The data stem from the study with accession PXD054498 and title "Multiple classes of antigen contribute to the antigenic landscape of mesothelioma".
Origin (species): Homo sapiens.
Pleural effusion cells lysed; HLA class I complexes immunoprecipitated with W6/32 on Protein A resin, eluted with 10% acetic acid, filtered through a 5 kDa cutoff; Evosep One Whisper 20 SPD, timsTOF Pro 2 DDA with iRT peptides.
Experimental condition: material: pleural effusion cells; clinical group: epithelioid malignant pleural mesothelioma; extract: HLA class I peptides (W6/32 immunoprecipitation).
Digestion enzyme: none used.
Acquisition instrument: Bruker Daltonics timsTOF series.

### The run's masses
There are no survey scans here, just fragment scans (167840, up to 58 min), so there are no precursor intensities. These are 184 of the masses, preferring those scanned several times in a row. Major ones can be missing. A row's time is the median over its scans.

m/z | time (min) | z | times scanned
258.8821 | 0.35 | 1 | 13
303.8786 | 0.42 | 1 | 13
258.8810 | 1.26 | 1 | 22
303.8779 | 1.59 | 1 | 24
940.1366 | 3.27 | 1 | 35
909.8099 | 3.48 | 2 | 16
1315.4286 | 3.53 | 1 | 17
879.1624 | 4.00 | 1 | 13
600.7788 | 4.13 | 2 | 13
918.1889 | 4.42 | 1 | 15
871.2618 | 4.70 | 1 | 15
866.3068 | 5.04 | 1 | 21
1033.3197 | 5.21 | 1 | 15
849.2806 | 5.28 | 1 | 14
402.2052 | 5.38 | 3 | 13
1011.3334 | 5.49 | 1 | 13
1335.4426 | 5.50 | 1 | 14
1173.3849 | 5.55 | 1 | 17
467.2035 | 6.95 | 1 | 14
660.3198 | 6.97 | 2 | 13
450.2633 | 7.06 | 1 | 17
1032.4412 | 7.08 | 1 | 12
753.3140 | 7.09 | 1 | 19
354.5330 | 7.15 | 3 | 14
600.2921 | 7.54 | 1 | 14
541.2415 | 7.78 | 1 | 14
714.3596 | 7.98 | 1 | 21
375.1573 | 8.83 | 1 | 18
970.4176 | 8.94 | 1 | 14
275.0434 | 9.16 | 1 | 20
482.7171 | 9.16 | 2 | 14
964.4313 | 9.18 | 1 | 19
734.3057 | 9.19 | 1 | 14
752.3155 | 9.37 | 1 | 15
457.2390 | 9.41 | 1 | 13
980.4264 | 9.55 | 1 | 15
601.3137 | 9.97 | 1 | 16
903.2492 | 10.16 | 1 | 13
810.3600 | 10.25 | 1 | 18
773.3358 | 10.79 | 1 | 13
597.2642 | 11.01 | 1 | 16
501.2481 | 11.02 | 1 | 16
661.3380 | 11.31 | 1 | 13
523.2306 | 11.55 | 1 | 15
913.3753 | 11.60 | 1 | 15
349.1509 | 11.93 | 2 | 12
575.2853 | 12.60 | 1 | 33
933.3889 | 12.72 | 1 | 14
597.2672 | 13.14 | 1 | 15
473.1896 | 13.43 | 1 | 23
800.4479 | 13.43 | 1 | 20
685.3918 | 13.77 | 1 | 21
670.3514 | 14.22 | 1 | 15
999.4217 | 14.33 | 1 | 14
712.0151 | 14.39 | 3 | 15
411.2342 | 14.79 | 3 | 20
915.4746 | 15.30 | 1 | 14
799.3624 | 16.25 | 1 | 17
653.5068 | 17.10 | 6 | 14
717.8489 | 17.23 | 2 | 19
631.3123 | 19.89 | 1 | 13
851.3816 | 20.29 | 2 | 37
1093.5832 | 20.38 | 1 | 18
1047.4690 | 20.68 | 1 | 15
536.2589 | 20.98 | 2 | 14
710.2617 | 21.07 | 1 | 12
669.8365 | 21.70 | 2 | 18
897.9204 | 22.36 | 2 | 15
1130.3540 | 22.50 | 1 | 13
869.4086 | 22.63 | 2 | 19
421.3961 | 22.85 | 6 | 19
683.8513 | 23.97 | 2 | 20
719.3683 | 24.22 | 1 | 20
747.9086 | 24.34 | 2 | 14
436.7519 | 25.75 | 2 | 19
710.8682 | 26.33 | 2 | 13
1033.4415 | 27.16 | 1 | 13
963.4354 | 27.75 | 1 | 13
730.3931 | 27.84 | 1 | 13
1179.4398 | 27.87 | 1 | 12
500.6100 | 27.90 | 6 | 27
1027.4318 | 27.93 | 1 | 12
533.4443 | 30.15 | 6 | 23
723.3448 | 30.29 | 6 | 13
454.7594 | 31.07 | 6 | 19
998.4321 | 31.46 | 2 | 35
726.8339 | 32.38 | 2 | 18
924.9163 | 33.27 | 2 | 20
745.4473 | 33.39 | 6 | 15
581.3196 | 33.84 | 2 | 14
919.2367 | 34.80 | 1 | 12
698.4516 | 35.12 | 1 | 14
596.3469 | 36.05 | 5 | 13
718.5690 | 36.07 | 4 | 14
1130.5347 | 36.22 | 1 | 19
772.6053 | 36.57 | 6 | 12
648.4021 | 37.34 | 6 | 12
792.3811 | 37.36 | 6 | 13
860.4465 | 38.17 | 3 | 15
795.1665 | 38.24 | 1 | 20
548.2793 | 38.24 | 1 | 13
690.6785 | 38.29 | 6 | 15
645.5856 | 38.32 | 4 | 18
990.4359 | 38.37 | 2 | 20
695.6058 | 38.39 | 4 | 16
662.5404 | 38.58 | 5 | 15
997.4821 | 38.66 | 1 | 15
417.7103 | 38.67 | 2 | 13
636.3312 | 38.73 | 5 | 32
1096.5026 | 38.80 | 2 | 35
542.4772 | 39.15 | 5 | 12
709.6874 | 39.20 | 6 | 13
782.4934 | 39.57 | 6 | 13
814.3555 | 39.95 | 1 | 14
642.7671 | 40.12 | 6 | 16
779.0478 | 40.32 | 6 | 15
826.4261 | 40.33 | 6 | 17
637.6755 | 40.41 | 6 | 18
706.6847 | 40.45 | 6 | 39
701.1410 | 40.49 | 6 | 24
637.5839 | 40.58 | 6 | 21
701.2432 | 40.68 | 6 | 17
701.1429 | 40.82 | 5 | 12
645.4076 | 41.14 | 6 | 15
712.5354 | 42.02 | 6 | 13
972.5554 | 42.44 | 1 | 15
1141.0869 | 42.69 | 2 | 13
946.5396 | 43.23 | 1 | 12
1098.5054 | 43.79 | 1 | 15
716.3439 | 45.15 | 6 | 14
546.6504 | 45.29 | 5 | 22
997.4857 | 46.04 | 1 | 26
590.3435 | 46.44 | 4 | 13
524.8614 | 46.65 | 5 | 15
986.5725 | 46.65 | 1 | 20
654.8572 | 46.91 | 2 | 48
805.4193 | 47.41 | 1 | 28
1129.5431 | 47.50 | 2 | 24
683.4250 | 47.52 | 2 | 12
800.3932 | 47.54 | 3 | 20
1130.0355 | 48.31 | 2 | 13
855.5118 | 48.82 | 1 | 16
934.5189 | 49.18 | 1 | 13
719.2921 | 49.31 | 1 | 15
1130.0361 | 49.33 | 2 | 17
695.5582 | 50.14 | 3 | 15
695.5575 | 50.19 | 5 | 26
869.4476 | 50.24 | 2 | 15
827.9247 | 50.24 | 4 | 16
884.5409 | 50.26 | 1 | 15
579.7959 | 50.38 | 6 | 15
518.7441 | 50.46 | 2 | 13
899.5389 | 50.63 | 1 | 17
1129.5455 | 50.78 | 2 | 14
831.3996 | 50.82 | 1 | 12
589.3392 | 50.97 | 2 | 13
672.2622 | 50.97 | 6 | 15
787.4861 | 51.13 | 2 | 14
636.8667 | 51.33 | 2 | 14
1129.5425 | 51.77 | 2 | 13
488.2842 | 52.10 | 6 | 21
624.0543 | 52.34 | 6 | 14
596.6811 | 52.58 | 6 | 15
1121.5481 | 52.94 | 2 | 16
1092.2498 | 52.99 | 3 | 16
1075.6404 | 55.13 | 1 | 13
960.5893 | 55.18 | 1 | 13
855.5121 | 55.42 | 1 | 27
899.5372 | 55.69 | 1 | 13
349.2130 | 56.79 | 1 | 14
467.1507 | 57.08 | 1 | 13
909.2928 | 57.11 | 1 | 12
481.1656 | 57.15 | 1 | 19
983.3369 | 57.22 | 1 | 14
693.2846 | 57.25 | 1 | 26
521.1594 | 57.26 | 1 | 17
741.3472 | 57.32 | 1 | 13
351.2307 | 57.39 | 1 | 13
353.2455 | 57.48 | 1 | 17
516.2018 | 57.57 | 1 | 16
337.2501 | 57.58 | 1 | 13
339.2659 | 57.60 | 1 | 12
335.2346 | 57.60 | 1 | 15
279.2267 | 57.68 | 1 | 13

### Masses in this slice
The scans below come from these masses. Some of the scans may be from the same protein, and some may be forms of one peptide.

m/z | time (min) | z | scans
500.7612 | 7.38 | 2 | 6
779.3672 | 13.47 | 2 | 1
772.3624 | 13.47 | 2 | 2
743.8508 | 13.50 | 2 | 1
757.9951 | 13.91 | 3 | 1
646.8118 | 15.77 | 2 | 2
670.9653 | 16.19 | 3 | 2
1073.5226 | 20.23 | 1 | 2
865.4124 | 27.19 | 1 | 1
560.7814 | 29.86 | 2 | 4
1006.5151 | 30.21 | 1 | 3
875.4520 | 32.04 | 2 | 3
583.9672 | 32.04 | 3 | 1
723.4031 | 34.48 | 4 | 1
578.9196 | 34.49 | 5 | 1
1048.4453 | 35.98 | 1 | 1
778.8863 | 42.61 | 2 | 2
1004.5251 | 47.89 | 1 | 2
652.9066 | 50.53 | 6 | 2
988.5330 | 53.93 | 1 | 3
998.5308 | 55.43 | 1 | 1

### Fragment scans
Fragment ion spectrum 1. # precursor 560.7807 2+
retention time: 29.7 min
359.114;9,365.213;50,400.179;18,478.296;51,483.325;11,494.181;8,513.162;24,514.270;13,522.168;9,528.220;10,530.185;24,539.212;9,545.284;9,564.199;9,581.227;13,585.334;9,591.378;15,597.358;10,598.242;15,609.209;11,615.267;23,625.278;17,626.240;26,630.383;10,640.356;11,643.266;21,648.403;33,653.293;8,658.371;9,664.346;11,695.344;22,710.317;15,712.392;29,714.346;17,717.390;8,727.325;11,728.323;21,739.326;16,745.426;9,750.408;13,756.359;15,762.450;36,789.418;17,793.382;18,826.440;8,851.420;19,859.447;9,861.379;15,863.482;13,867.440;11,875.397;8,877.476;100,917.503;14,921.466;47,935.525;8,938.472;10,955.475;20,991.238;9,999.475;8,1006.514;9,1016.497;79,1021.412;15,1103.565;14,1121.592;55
Ions assigned: 359.114 [b(3)], 365.213 [y(3)], 400.179 [internal-DNGI], 478.296 [y(4)], 513.162 [b(5)-NH3], 530.185 [b(5)], 591.378 [y(5)], 615.267 [a(6)], 626.240 [b(6)-NH3], 643.266 [b(6)], 648.403 [y(6)], 739.326 [b(7)-NH3], 745.426 [y(7)-NH3], 756.359 [b(7)], 762.450 [y(7)], 859.447 [y(8)-H2O], 867.440 [b(8)-NH3], 877.476 [y(8)], 938.472 [b(9)-NH3], 955.475 [b(9)], 1006.514 [y(9)]
Candidate peptides:
#1 NEDNGIIKAF (high)
Protein: Large ribosomal subunit protein uL4 (RPL4, P36578)

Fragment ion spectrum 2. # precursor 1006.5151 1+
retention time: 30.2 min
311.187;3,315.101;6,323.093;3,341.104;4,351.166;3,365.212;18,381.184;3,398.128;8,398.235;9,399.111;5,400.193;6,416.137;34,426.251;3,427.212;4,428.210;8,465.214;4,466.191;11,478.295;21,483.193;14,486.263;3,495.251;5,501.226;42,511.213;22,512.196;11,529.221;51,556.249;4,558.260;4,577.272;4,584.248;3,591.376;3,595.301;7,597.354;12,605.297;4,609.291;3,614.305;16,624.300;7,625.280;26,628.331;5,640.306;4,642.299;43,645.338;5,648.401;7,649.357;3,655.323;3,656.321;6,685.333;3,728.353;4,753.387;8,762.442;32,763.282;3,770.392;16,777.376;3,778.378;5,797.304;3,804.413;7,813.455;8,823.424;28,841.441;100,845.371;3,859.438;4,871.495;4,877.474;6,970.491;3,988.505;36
Compared with scan 1, this peptide measures about 114.04 Da lighter. Shared peaks include scan 1's y(3), y(4), y(5), y(6), y(7) and y(8). Shifted by that mass: scan 1's b(5) to 416.137 (b(4) here), b(6) to 529.221 (b(5) here), b(9) to 841.441 (b(8) here).
Ions assigned: 365.212 [y(3)], 398.128 [b(4)-H2O], 398.235 [internal-NGII], 399.111 [b(4)-NH3], 416.137 [b(4)], 478.295 [y(4)], 501.226 [a(5)], 511.213 [b(5)-H2O], 512.196 [b(5)-NH3], 529.221 [b(5)], 591.376 [y(5)], 614.305 [a(6)], 624.300 [b(6)-H2O], 625.280 [b(6)-NH3], 642.299 [b(6)], 648.401 [y(6)], 753.387 [b(7)-NH3], 762.442 [y(7)], 770.392 [b(7)], 823.424 [b(8)-H2O], 841.441 [b(8)], 859.438 [y(8)-H2O], 877.474 [y(8)], 988.505 [precursor-H2O]
Candidate peptides:
#1 EDNGIIKAF (high)
Protein: Large ribosomal subunit protein uL4 (RPL4, P36578)

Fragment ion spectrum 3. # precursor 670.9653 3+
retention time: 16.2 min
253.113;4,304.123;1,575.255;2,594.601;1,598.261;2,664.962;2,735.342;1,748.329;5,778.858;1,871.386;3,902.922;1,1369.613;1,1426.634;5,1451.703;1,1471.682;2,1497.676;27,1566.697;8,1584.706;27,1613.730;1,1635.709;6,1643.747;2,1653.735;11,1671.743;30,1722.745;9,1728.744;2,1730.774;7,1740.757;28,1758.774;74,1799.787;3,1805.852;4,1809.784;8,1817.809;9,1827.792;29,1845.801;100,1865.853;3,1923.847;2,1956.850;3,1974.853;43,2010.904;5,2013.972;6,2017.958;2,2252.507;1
Ions assigned: 253.113 [y(2)], 664.962 [precursor-H2O(3+)], 748.329 [b(8)], 871.386 [b(18)-NH3(2+)], 1369.613 [b(13)], 1426.634 [b(14)], 1497.676 [b(15)], 1566.697 [b(16)-H2O], 1584.706 [b(16)], 1643.747 [a(17)], 1653.735 [b(17)-H2O], 1671.743 [b(17)], 1730.774 [a(18)], 1740.757 [b(18)-H2O], 1758.774 [b(18)], 1809.784 [y(17)], 1817.809 [a(19)], 1827.792 [b(19)-H2O], 1845.801 [b(19)], 1923.847 [y(19)]
Candidate peptides:
#1 SGGFGARDYRQSSGASSSSF (high)
Protein: ATP-dependent RNA helicase DDX3X (DDX3X, O00571)

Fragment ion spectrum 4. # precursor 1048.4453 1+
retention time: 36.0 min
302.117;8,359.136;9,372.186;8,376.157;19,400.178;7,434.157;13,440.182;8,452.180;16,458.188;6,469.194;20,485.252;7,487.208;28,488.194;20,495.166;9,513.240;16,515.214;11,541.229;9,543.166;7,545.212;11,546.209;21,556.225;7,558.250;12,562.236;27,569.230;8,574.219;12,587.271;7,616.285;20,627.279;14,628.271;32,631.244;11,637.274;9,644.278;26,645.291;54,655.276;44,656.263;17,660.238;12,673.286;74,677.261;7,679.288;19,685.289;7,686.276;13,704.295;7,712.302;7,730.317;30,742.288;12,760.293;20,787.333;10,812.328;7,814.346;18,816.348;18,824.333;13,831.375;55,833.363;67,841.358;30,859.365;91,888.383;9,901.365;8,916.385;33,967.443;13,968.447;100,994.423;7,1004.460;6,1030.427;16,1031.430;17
Ions assigned: 372.186 [b(4)], 376.157 [y(3)], 400.178 [internal-QGVD], 469.194 [b(5)-H2O], 487.208 [b(5)], 488.194 [internal-DWW], 545.212 [y(4)-NH3], 562.236 [y(4)], 645.291 [a(6)], 655.276 [b(6)-H2O], 656.263 [b(6)-NH3], 660.238 [y(5)-NH3], 673.286 [b(6)], 677.261 [y(5)], 831.375 [a(7)], 841.358 [b(7)-H2O], 859.365 [b(7)], 888.383 [a(8)], 916.385 [b(8)], 1030.427 [precursor-H2O], 1031.430 [precursor-H2O iso1]
Candidate peptides:
#1 SQGVDWWGN (high)
Protein: ATP-dependent RNA helicase DDX3X (DDX3X, O00571) (or a close relative)

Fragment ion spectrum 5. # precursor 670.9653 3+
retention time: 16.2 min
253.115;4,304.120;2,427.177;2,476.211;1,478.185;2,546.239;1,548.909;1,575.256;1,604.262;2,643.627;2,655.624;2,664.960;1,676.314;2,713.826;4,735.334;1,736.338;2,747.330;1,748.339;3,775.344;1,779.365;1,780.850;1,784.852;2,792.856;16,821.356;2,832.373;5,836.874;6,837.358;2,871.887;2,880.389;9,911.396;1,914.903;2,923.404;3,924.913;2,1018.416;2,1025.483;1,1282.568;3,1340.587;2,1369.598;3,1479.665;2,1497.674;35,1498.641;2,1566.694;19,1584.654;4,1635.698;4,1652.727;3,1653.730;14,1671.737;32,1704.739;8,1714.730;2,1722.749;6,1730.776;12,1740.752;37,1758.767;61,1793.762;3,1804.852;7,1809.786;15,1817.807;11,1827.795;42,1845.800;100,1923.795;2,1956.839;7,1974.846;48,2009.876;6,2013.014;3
Same precursor as scan 3 and at about the same time. The peaks in common include scan 3's b(8), b(13), b(15), b(17), b(18), b(19), y(2) and y(17).
Ions assigned: 253.115 [y(2)], 427.177 [y(4)], 664.960 [precursor-H2O(3+)], 676.314 [b(13)-H2O(2+)], 713.826 [b(14)(2+)], 748.339 [b(8)], 792.856 [b(16)(2+)], 911.396 [b(9)], 914.903 [b(19)-NH3(2+)], 923.404 [b(19)(2+)], 924.913 [y(18)-H2O(2+)], 1282.568 [b(12)], 1369.598 [b(13)], 1479.665 [b(15)-H2O], 1497.674 [b(15)], 1566.694 [b(16)-H2O], 1584.654 [b(16)], 1653.730 [b(17)-H2O], 1671.737 [b(17)], 1730.776 [a(18)], 1740.752 [b(18)-H2O], 1758.767 [b(18)], 1809.786 [y(17)], 1817.807 [a(19)], 1827.795 [b(19)-H2O], 1845.800 [b(19)], 1923.795 [y(19)]
Candidate peptides:
#1 SGGFGARDYRQSSGASSSSF (high)
Protein: ATP-dependent RNA helicase DDX3X (DDX3X, O00571)

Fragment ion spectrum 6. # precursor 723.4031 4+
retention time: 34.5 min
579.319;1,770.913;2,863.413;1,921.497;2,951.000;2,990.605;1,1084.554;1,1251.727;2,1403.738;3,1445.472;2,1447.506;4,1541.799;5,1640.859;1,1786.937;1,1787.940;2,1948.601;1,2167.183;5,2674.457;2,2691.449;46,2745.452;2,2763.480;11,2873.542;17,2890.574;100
Ions assigned: 579.319 [internal-PIRPD], 770.913 [y(12)(2+)], 921.497 [y(23)(3+)], 951.000 [y(15)(2+)], 990.605 [b(9)], 1251.727 [b(11)], 1403.738 [y(11)], 1786.937 [y(14)], 1787.940 [y(14) iso1], 2674.457 [y(22)-NH3], 2691.449 [y(22)], 2745.452 [y(23)-NH3], 2890.574 [precursor]
Candidate peptides:
#1 KAPIRPDIVNFVHTNLRKNNRQPY (fairly high)
Protein: Large ribosomal subunit protein uL4 (RPL4, P36578)

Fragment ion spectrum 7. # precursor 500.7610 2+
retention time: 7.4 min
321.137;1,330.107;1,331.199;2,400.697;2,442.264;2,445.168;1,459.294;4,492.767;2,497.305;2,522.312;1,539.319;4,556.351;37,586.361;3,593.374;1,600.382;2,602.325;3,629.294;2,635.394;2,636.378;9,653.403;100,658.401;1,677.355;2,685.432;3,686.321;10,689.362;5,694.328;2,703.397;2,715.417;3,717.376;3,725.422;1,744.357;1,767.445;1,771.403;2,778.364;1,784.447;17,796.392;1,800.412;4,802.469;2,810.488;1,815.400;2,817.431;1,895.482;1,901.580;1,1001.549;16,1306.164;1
Ions assigned: 330.107 [b(3)-H2O], 331.199 [y(3)], 442.264 [y(4)-NH3], 445.168 [b(4)], 459.294 [y(4)], 539.319 [y(5)-NH3], 556.351 [y(5)], 636.378 [y(6)-NH3], 653.403 [y(6)], 784.447 [y(7)]
Candidate peptides:
#1 DTMPPKGVR (high)
Protein: ATP-dependent RNA helicase DDX3X (DDX3X, O00571) (or a close relative)

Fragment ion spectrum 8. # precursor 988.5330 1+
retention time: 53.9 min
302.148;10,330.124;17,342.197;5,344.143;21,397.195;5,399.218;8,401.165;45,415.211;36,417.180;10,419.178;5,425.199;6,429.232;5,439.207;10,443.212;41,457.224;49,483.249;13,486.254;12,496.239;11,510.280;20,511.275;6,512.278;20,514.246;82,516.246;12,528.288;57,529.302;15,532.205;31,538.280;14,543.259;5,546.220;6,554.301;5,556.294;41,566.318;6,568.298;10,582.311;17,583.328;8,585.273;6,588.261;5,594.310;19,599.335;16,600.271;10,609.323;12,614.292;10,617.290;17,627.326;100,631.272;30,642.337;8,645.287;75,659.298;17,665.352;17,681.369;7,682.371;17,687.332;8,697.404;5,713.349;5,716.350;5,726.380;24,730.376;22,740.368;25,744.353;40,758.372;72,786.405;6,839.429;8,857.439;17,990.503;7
Ions assigned: 302.148 [internal-VAM], 330.124 [internal-DDV], 342.197 [b(3)], 344.143 [internal-LDD], 401.165 [internal-DDVA], 417.180 [internal-DVAM], 429.232 [a(4)], 439.207 [b(4)-H2O], 443.212 [internal-LDDV], 457.224 [b(4)], 538.280 [b(5)-H2O], 556.294 [b(5)], 599.335 [a(6)], 609.323 [b(6)-H2O], 627.326 [b(6)], 730.376 [a(7)], 740.368 [b(7)-H2O], 744.353 [y(7)-H2O], 758.372 [b(7)], 839.429 [b(8)-H2O], 857.439 [b(8)]
Candidate peptides:
#1 ILDDVAMVL (high)
Protein: RNA-binding protein 25 (RBM25, P49756)

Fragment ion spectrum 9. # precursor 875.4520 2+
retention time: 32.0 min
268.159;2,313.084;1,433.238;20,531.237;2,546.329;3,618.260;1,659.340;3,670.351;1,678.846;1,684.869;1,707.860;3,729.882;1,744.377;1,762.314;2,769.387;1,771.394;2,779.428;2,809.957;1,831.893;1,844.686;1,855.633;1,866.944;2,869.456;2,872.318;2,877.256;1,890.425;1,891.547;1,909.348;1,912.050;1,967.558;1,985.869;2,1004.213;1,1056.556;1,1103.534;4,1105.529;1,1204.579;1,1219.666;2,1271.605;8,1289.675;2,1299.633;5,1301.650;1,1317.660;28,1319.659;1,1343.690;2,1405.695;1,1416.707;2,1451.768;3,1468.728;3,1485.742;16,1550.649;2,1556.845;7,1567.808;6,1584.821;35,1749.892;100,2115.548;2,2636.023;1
Ions assigned: 433.238 [y(4)], 531.237 [b(5)], 546.329 [y(5)], 618.260 [b(6)], 659.340 [b(13)(2+)], 707.860 [b(14)(2+)], 762.314 [b(8)], 866.944 [precursor-NH3(2+)], 890.425 [b(9)], 1103.534 [b(11)], 1204.579 [b(12)], 1219.666 [y(12)], 1289.675 [a(13)], 1299.633 [b(13)-H2O], 1317.660 [b(13)], 1405.695 [y(14)], 1468.728 [b(15)-NH3], 1485.742 [b(15)], 1567.808 [b(16)-NH3], 1584.821 [b(16)], 1749.892 [precursor]
Candidate peptides:
#1 SEKGESSGKNVTLPAVF (high)
Protein: Large ribosomal subunit protein uL4 (RPL4, P36578)

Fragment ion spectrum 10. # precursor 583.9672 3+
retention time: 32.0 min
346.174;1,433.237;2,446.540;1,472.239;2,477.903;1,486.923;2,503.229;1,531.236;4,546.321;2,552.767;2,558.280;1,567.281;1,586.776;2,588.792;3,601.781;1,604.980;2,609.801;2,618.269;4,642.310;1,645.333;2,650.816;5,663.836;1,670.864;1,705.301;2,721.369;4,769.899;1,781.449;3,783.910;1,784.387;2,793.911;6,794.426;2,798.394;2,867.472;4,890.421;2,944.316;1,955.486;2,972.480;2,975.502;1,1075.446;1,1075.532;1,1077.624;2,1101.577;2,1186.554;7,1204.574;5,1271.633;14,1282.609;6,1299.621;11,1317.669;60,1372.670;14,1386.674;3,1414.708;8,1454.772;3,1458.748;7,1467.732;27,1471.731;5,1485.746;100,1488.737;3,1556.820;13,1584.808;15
Same neutral mass as scan 9, at another charge and at about the same time. Recurring here: that scan's b(6), b(9), b(12), b(13), b(15), b(16), y(4) and y(5).
Ions assigned: 433.237 [y(4)], 531.236 [b(5)], 546.321 [y(5)], 618.269 [b(6)], 650.816 [b(13)-NH3(2+)], 705.301 [b(7)], 783.910 [b(16)-H2O(2+)], 784.387 [b(16)-NH3(2+)], 890.421 [b(9)], 1186.554 [b(12)-H2O], 1204.574 [b(12)], 1317.669 [b(13)], 1414.708 [b(14)], 1467.732 [b(15)-H2O], 1485.746 [b(15)], 1556.820 [a(16)], 1584.808 [b(16)]
Candidate peptides:
#1 SEKGESSGKNVTLPAVF (high)
Protein: Large ribosomal subunit protein uL4 (RPL4, P36578)

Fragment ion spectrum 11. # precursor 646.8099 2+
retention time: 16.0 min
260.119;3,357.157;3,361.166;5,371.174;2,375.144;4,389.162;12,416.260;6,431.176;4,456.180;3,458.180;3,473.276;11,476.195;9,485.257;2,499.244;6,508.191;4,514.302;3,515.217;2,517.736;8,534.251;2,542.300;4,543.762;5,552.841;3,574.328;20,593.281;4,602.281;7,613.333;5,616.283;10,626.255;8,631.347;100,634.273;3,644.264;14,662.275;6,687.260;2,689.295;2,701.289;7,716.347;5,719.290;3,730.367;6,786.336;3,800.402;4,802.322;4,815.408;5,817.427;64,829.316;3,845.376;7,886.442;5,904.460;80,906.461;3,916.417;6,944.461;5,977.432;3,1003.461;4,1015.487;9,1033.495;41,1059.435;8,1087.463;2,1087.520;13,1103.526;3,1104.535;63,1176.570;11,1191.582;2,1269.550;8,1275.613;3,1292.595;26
Ions assigned: 260.119 [b(3)], 361.166 [a(4)], 375.144 [internal-SAES], 389.162 [b(4)], 416.260 [y(4)], 458.180 [b(5)-H2O], 473.276 [y(5)], 476.195 [b(5)], 543.762 [b(11)-H2O(2+)], 574.328 [y(6)], 593.281 [b(12)-H2O(2+)], 602.281 [b(12)(2+)], 613.333 [y(7)-H2O], 631.347 [y(7)], 634.273 [a(6)], 644.264 [b(6)-H2O], 662.275 [b(6)], 701.289 [b(7)-H2O], 719.290 [b(7)], 800.402 [y(8)-NH3], 802.322 [b(8)-H2O], 817.427 [y(8)], 886.442 [y(9)-H2O], 904.460 [y(9)], 1015.487 [b(10)-H2O], 1033.495 [b(10)], 1087.463 [b(11)-NH3], 1087.520 [y(11)-NH3], 1104.535 [b(11)], 1191.582 [y(12)]
Candidate peptides:
#1 TSAESWGTGRAVA (high)
Protein: Large ribosomal subunit protein uL4 (RPL4, P36578)

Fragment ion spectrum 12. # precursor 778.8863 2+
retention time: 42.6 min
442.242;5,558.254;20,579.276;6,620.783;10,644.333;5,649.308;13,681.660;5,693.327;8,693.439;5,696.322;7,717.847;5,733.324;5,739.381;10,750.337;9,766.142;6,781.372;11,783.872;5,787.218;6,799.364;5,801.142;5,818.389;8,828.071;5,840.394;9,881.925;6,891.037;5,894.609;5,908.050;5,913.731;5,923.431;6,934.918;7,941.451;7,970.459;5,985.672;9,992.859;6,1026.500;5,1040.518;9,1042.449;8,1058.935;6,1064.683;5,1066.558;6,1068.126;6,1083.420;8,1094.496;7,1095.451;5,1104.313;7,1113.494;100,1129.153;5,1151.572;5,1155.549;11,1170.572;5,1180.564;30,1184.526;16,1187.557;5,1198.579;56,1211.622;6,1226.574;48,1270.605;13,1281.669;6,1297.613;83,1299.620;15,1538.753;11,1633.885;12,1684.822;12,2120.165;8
Ions assigned: 579.276 [b(6)], 649.308 [b(13)(2+)], 693.327 [b(7)], 840.394 [b(8)], 923.431 [b(9)-H2O], 941.451 [b(9)], 1113.494 [b(11)], 1198.579 [a(12)], 1226.574 [b(12)], 1281.669 [y(13)-H2O], 1297.613 [b(13)]
Candidate peptides:
#1 AADLAHNFTDGLAIGA (high)
Protein: Zinc transporter SLC39A7 (SLC39A7, Q92504)

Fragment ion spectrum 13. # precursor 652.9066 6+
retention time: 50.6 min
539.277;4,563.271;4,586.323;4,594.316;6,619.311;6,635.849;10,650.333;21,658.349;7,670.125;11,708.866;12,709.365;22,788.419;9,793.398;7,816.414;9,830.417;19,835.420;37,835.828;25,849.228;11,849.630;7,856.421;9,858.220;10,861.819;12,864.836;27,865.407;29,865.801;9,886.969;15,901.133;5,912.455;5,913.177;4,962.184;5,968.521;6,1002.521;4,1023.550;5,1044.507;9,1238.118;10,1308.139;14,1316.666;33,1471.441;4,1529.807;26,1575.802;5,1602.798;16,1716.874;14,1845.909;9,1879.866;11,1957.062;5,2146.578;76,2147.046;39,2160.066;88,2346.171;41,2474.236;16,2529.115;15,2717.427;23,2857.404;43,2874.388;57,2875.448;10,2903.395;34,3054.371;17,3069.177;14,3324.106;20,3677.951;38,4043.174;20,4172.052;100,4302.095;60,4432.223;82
Ions assigned: no assignments
Candidate peptides: unknown

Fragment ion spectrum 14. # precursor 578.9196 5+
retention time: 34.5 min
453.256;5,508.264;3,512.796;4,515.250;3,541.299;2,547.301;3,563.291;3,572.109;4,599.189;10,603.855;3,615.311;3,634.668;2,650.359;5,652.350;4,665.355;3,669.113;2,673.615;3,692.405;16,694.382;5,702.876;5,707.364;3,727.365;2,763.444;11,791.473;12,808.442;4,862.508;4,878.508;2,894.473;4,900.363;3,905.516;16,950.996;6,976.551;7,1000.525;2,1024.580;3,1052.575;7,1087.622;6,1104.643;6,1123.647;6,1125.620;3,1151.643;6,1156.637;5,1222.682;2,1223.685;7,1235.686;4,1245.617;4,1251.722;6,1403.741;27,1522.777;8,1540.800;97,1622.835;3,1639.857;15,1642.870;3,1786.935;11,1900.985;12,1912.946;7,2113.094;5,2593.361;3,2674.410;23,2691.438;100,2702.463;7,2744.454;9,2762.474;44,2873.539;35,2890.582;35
Same neutral mass as scan 6, in a different charge state and at about the same time. Shared peaks include that scan's b(11), y(11), y(14), y(15)(2+) and y(22).
Ions assigned: 547.301 [y(13)(3+)], 563.291 [y(4)], 692.405 [internal-PIRPDI], 950.996 [y(15)(2+)], 1000.525 [y(16)(2+)], 1087.622 [b(10)-NH3], 1104.643 [b(10)], 1251.722 [b(11)], 1403.741 [y(11)], 1522.777 [y(12)-H2O], 1540.800 [y(12)], 1622.835 [y(13)-NH3], 1639.857 [y(13)], 1786.935 [y(14)], 1900.985 [y(15)], 2674.410 [y(22)-NH3], 2691.438 [y(22)], 2744.454 [y(23)-H2O], 2762.474 [y(23)], 2890.582 [precursor]
Candidate peptides:
#1 KAPIRPDIVNFVHTNLRKNNRQPY (fairly high)
Protein: Large ribosomal subunit protein uL4 (RPL4, P36578)

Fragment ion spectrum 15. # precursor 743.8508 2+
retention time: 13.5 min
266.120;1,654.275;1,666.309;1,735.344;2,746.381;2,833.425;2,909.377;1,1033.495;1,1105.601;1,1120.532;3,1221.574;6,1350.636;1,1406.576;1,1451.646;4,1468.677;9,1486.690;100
Ions assigned: 266.120 [b(2)], 654.275 [b(6)], 666.309 [y(13)-H2O(2+)], 735.344 [precursor-NH3(2+)], 746.381 [y(7)], 833.425 [y(8)], 909.377 [b(8)-H2O], 1033.495 [y(10)], 1120.532 [y(11)], 1221.574 [y(12)], 1486.690 [precursor]
Candidate peptides:
#1 HQTSAESWGTGRAV (fairly high)
Protein: Large ribosomal subunit protein uL4 (RPL4, P36578)

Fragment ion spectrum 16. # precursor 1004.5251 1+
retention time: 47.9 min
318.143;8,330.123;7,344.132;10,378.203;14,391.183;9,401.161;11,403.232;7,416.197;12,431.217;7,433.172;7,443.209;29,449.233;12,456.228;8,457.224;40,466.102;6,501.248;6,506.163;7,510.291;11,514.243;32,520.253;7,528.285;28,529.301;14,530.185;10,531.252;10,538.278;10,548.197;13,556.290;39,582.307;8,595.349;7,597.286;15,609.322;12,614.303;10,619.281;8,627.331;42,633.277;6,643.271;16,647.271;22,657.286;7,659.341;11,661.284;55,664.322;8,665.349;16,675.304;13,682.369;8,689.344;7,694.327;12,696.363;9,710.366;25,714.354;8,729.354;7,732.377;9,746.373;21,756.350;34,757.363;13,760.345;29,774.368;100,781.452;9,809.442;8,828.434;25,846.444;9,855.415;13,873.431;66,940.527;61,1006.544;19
Compared with scan 8, this peptide measures about 15.99 Da heavier. Shared peaks include scan 8's b(4), b(5) and b(6). Shifted by that mass: scan 8's b(7) to 774.368, b(8) to 873.431.
Ions assigned: 318.143 [internal-VAM[+15.9949]], 330.123 [internal-DDV], 378.203 [y(3)], 401.161 [internal-DDVA], 433.172 [internal-DVAM[+15.9949]], 443.209 [internal-LDDV], 449.233 [y(4)], 457.224 [b(4)], 538.278 [b(5)-H2O], 556.290 [b(5)], 609.322 [b(6)-H2O], 627.331 [b(6)], 710.366 [b(7)-CH4SO], 714.354 [y(7)-CH4SO], 746.373 [a(7)], 756.350 [b(7)-H2O], 757.363 [b(7)-H2O iso1], 760.345 [y(7)-H2O], 774.368 [b(7)], 809.442 [b(8)-CH4SO], 855.415 [b(8)-H2O], 873.431 [b(8)], 940.527 [precursor-CH4SO]
Candidate peptides:
#1 ILDDVAM[+15.9949]VL (high)
Protein: RNA-binding protein 25 (RBM25, P49756)

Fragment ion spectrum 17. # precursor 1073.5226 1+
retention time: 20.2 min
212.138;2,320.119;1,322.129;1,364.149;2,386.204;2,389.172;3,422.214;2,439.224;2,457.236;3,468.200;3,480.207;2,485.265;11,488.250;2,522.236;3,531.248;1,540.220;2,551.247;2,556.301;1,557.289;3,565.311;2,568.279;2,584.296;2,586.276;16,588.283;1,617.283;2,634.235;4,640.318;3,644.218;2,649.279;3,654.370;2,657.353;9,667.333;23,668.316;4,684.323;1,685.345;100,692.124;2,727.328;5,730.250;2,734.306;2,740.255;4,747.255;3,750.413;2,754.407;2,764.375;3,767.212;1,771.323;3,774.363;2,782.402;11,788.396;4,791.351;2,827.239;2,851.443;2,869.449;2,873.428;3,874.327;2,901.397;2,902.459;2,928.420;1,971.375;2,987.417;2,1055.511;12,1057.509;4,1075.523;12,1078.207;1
Ions assigned: 386.204 [internal-KQE], 389.172 [y(3)], 439.224 [b(4)-H2O], 457.236 [b(4)], 485.265 [internal-KQEV], 488.250 [y(4)], 568.279 [b(5)-H2O], 586.276 [b(5)], 617.283 [y(5)], 657.353 [a(6)], 667.333 [b(6)-H2O], 668.316 [b(6)-NH3], 685.345 [b(6)], 727.328 [y(6)-H2O], 754.407 [a(7)], 764.375 [b(7)-H2O], 782.402 [b(7)], 851.443 [b(8)-H2O], 869.449 [b(8)], 873.428 [y(7)], 1055.511 [precursor-H2O]
Candidate peptides:
#1 EAKQEVPSW (high)
Protein: ATP-dependent RNA helicase DDX3X (DDX3X, O00571) (or a close relative)

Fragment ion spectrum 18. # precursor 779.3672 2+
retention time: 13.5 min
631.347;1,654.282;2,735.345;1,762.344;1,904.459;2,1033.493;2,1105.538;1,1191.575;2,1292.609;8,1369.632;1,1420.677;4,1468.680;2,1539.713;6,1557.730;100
Relative to scan 15, this peptide measures about 71.03 Da heavier. The peaks in common include that scan's b(6). Shifted by that mass: scan 15's y(8) to 904.459 (y(9) here), y(11) to 1191.575 (y(12) here), y(12) to 1292.609 (y(13) here).
Ions assigned: 631.347 [y(7)], 654.282 [b(6)], 904.459 [y(9)], 1033.493 [y(10)], 1191.575 [y(12)], 1292.609 [y(13)], 1369.632 [b(13)], 1420.677 [y(14)], 1468.680 [b(14)], 1557.730 [precursor]
Candidate peptides:
#1 HQTSAESWGTGRAVA (high)
Protein: Large ribosomal subunit protein uL4 (RPL4, P36578)

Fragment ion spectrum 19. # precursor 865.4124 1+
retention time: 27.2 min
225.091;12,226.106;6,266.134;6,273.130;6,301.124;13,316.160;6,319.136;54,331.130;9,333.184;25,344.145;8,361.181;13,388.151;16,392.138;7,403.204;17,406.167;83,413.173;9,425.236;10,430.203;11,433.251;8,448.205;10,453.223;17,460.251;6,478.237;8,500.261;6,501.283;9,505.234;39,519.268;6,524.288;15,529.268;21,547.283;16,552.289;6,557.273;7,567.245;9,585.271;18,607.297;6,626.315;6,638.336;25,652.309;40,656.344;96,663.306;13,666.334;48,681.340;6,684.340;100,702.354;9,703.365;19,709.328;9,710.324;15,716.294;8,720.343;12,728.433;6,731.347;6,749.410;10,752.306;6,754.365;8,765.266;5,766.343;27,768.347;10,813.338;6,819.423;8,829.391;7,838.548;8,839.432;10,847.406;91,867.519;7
Ions assigned: 301.124 [y(2)-H2O], 319.136 [y(2)], 333.184 [a(4)], 361.181 [b(4)], 388.151 [y(3)-H2O], 406.167 [y(3)], 460.251 [b(5)], 505.234 [y(4)], 529.268 [b(6)-H2O], 547.283 [b(6)], 652.309 [y(5)], 656.344 [a(7)], 666.334 [b(7)-H2O], 684.340 [b(7)], 709.328 [y(6)], 766.343 [y(7)], 847.406 [precursor-H2O]
Candidate peptides:
#1 VGGFVSHY (high)
Protein: Unconventional myosin-VI (MYO6, Q9UM54)

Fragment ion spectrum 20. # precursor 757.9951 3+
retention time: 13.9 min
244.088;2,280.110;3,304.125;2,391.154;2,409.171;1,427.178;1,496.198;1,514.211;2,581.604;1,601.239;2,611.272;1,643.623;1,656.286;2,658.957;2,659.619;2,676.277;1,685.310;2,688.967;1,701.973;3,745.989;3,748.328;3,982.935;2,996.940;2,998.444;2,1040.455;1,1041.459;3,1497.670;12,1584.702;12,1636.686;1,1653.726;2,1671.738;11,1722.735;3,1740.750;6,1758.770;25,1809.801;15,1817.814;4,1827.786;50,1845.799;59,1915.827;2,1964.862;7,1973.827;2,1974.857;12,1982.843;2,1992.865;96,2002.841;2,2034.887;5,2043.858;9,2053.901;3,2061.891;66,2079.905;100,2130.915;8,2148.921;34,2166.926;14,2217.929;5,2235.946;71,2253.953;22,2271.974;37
Against scan 3, the neutral mass is about 261.09 Da heavier. Recurring here: that scan's b(8), b(15), b(16), b(17), b(18) and b(19). Moved by the same mass: scan 3's y(2) to 514.211 (y(5) here).
Ions assigned: 280.110 [y(3)], 409.171 [y(4)-H2O], 427.178 [y(4)], 496.198 [y(5)-H2O], 514.211 [y(5)], 601.239 [y(6)], 685.310 [b(13)(2+)], 748.328 [b(8)], 996.940 [b(20)(2+)], 1040.455 [b(21)(2+)], 1497.670 [b(15)], 1584.702 [b(16)], 1653.726 [b(17)-H2O], 1671.738 [b(17)], 1740.750 [b(18)-H2O], 1758.770 [b(18)], 1817.814 [a(19)], 1827.786 [b(19)-H2O], 1845.799 [b(19)], 1964.862 [a(20)], 1974.857 [b(20)-H2O], 1992.865 [b(20)], 2061.891 [b(21)-H2O], 2079.905 [b(21)], 2148.921 [b(22)-H2O], 2166.926 [b(22)], 2271.974 [precursor]
Candidate peptides:
#1 SGGFGARDYRQSSGASSSSFSSS (fairly high)
Protein: ATP-dependent RNA helicase DDX3X (DDX3X, O00571)

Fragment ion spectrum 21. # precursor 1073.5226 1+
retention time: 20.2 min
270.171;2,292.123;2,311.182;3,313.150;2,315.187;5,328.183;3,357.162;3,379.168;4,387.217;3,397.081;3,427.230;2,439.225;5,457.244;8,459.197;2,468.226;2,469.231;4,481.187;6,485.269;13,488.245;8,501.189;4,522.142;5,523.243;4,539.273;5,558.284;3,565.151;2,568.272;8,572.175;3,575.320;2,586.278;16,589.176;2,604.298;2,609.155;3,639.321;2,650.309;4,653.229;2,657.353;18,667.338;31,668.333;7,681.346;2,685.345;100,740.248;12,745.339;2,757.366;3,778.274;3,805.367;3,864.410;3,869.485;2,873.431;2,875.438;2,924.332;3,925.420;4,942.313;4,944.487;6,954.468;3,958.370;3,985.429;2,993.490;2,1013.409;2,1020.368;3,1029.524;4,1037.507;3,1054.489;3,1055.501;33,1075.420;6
Same precursor as scan 17 and at about the same time. Shared peaks include scan 17's b(4), b(5), b(6), y(4) and y(7).
Ions assigned: 292.123 [y(2)], 439.225 [b(4)-H2O], 457.244 [b(4)], 485.269 [internal-KQEV], 488.245 [y(4)], 558.284 [a(5)], 568.272 [b(5)-H2O], 586.278 [b(5)], 657.353 [a(6)], 667.338 [b(6)-H2O], 668.333 [b(6)-NH3], 685.345 [b(6)], 745.339 [y(6)], 873.431 [y(7)], 944.487 [y(8)], 1055.501 [precursor-H2O]
Candidate peptides:
#1 EAKQEVPSW (high)
Protein: ATP-dependent RNA helicase DDX3X (DDX3X, O00571) (or a close relative)

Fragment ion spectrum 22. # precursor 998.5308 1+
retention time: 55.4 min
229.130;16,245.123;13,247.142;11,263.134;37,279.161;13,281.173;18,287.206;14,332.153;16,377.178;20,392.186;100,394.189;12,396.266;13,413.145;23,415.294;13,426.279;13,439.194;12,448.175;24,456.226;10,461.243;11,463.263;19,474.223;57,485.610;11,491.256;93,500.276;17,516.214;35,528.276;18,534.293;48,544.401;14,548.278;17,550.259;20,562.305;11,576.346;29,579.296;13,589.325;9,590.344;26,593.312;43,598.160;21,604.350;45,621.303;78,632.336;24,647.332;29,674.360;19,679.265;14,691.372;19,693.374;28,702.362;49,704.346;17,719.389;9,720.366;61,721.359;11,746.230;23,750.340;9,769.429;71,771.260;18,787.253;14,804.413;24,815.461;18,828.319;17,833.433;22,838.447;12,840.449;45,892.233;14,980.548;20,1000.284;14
Ions assigned: 279.161 [y(2)], 392.186 [internal-PFF], 456.226 [b(5)-H2O], 474.223 [b(5)], 491.256 [internal-PFFV], 621.303 [b(6)], 702.362 [b(7)-H2O], 720.366 [b(7)], 721.359 [b(7) iso1], 769.429 [y(6)], 815.461 [b(8)-H2O], 833.433 [b(8)], 840.449 [y(7)], 980.548 [precursor-H2O]
Candidate peptides:
#1 SAAPFFVLF (medium)
#2 IM[+15.9949]VNFVLF (very low)
The evidence is split between these peptides.
Protein: Zinc transporter SLC39A7 (SLC39A7, Q92504), if the peptide is right

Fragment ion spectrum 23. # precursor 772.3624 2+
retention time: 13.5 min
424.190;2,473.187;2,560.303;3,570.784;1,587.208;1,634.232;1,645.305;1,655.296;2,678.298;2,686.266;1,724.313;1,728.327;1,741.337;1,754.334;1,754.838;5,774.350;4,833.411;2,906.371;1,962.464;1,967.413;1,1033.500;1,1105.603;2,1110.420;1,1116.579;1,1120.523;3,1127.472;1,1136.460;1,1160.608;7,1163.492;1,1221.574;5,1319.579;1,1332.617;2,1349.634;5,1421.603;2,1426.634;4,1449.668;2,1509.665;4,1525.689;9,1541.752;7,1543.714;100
Relative to scan 15, this peptide measures about 57.02 Da heavier. Shared peaks include that scan's y(8), y(10), y(11) and y(12).
Ions assigned: 424.190 [b(4)], 560.303 [y(6)], 678.298 [b(13)(2+)], 833.411 [y(8)], 962.464 [y(9)], 1033.500 [y(10)], 1120.523 [y(11)], 1221.574 [y(12)], 1332.617 [y(13)-NH3], 1349.634 [y(13)], 1426.634 [b(14)], 1543.714 [precursor]
Candidate peptides:
#1 GHQTSAESWGTGRAV (high)
Protein: Large ribosomal subunit protein uL4 (RPL4, P36578)

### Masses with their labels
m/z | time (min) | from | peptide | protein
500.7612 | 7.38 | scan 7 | DTMPPKGVR | DDX3X (or a close relative)
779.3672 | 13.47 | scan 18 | HQTSAESWGTGRAVA | RPL4
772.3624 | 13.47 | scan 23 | GHQTSAESWGTGRAV | RPL4
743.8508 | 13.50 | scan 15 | HQTSAESWGTGRAV | RPL4
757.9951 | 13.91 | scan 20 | SGGFGARDYRQSSGASSSSFSSS | DDX3X
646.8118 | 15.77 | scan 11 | TSAESWGTGRAVA | RPL4
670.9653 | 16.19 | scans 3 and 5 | SGGFGARDYRQSSGASSSSF | DDX3X
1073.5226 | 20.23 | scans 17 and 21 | EAKQEVPSW | DDX3X (or a close relative)
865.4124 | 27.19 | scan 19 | VGGFVSHY | MYO6
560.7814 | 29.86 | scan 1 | NEDNGIIKAF | RPL4
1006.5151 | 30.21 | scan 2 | EDNGIIKAF | RPL4
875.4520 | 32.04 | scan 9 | SEKGESSGKNVTLPAVF | RPL4
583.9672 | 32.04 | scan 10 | SEKGESSGKNVTLPAVF | RPL4
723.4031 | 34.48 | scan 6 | KAPIRPDIVNFVHTNLRKNNRQPY | RPL4
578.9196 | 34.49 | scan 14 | KAPIRPDIVNFVHTNLRKNNRQPY | RPL4
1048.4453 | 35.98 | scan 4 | SQGVDWWGN | DDX3X (or a close relative)
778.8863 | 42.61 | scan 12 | AADLAHNFTDGLAIGA | SLC39A7
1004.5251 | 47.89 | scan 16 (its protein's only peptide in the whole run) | ILDDVAM[+15.9949]VL | RBM25 (rests on one peptide)
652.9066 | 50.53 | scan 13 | not assigned | -
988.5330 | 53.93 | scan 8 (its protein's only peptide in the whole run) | ILDDVAMVL | RBM25 (rests on one peptide)
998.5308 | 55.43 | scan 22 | SAAPFFVLF (uncertain) | SLC39A7, if the peptide is right

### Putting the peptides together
- Scans 1, 2, 6, 9, 10, 11, 14, 15, 18 and 23: 8 peptides of Large ribosomal subunit protein uL4 (RPL4, P36578). These scans cover residues 12-52, 59-74 and 212-221 of its 427 residues.
- Scans 3, 4, 5, 7, 17, 20 and 21: 5 peptides of ATP-dependent RNA helicase DDX3X (DDX3X, O00571). These scans cover residues 368-376, 562-570, 594-616 and 654-662 of its 662 residues. 3 of the peptides could also come from a close relative.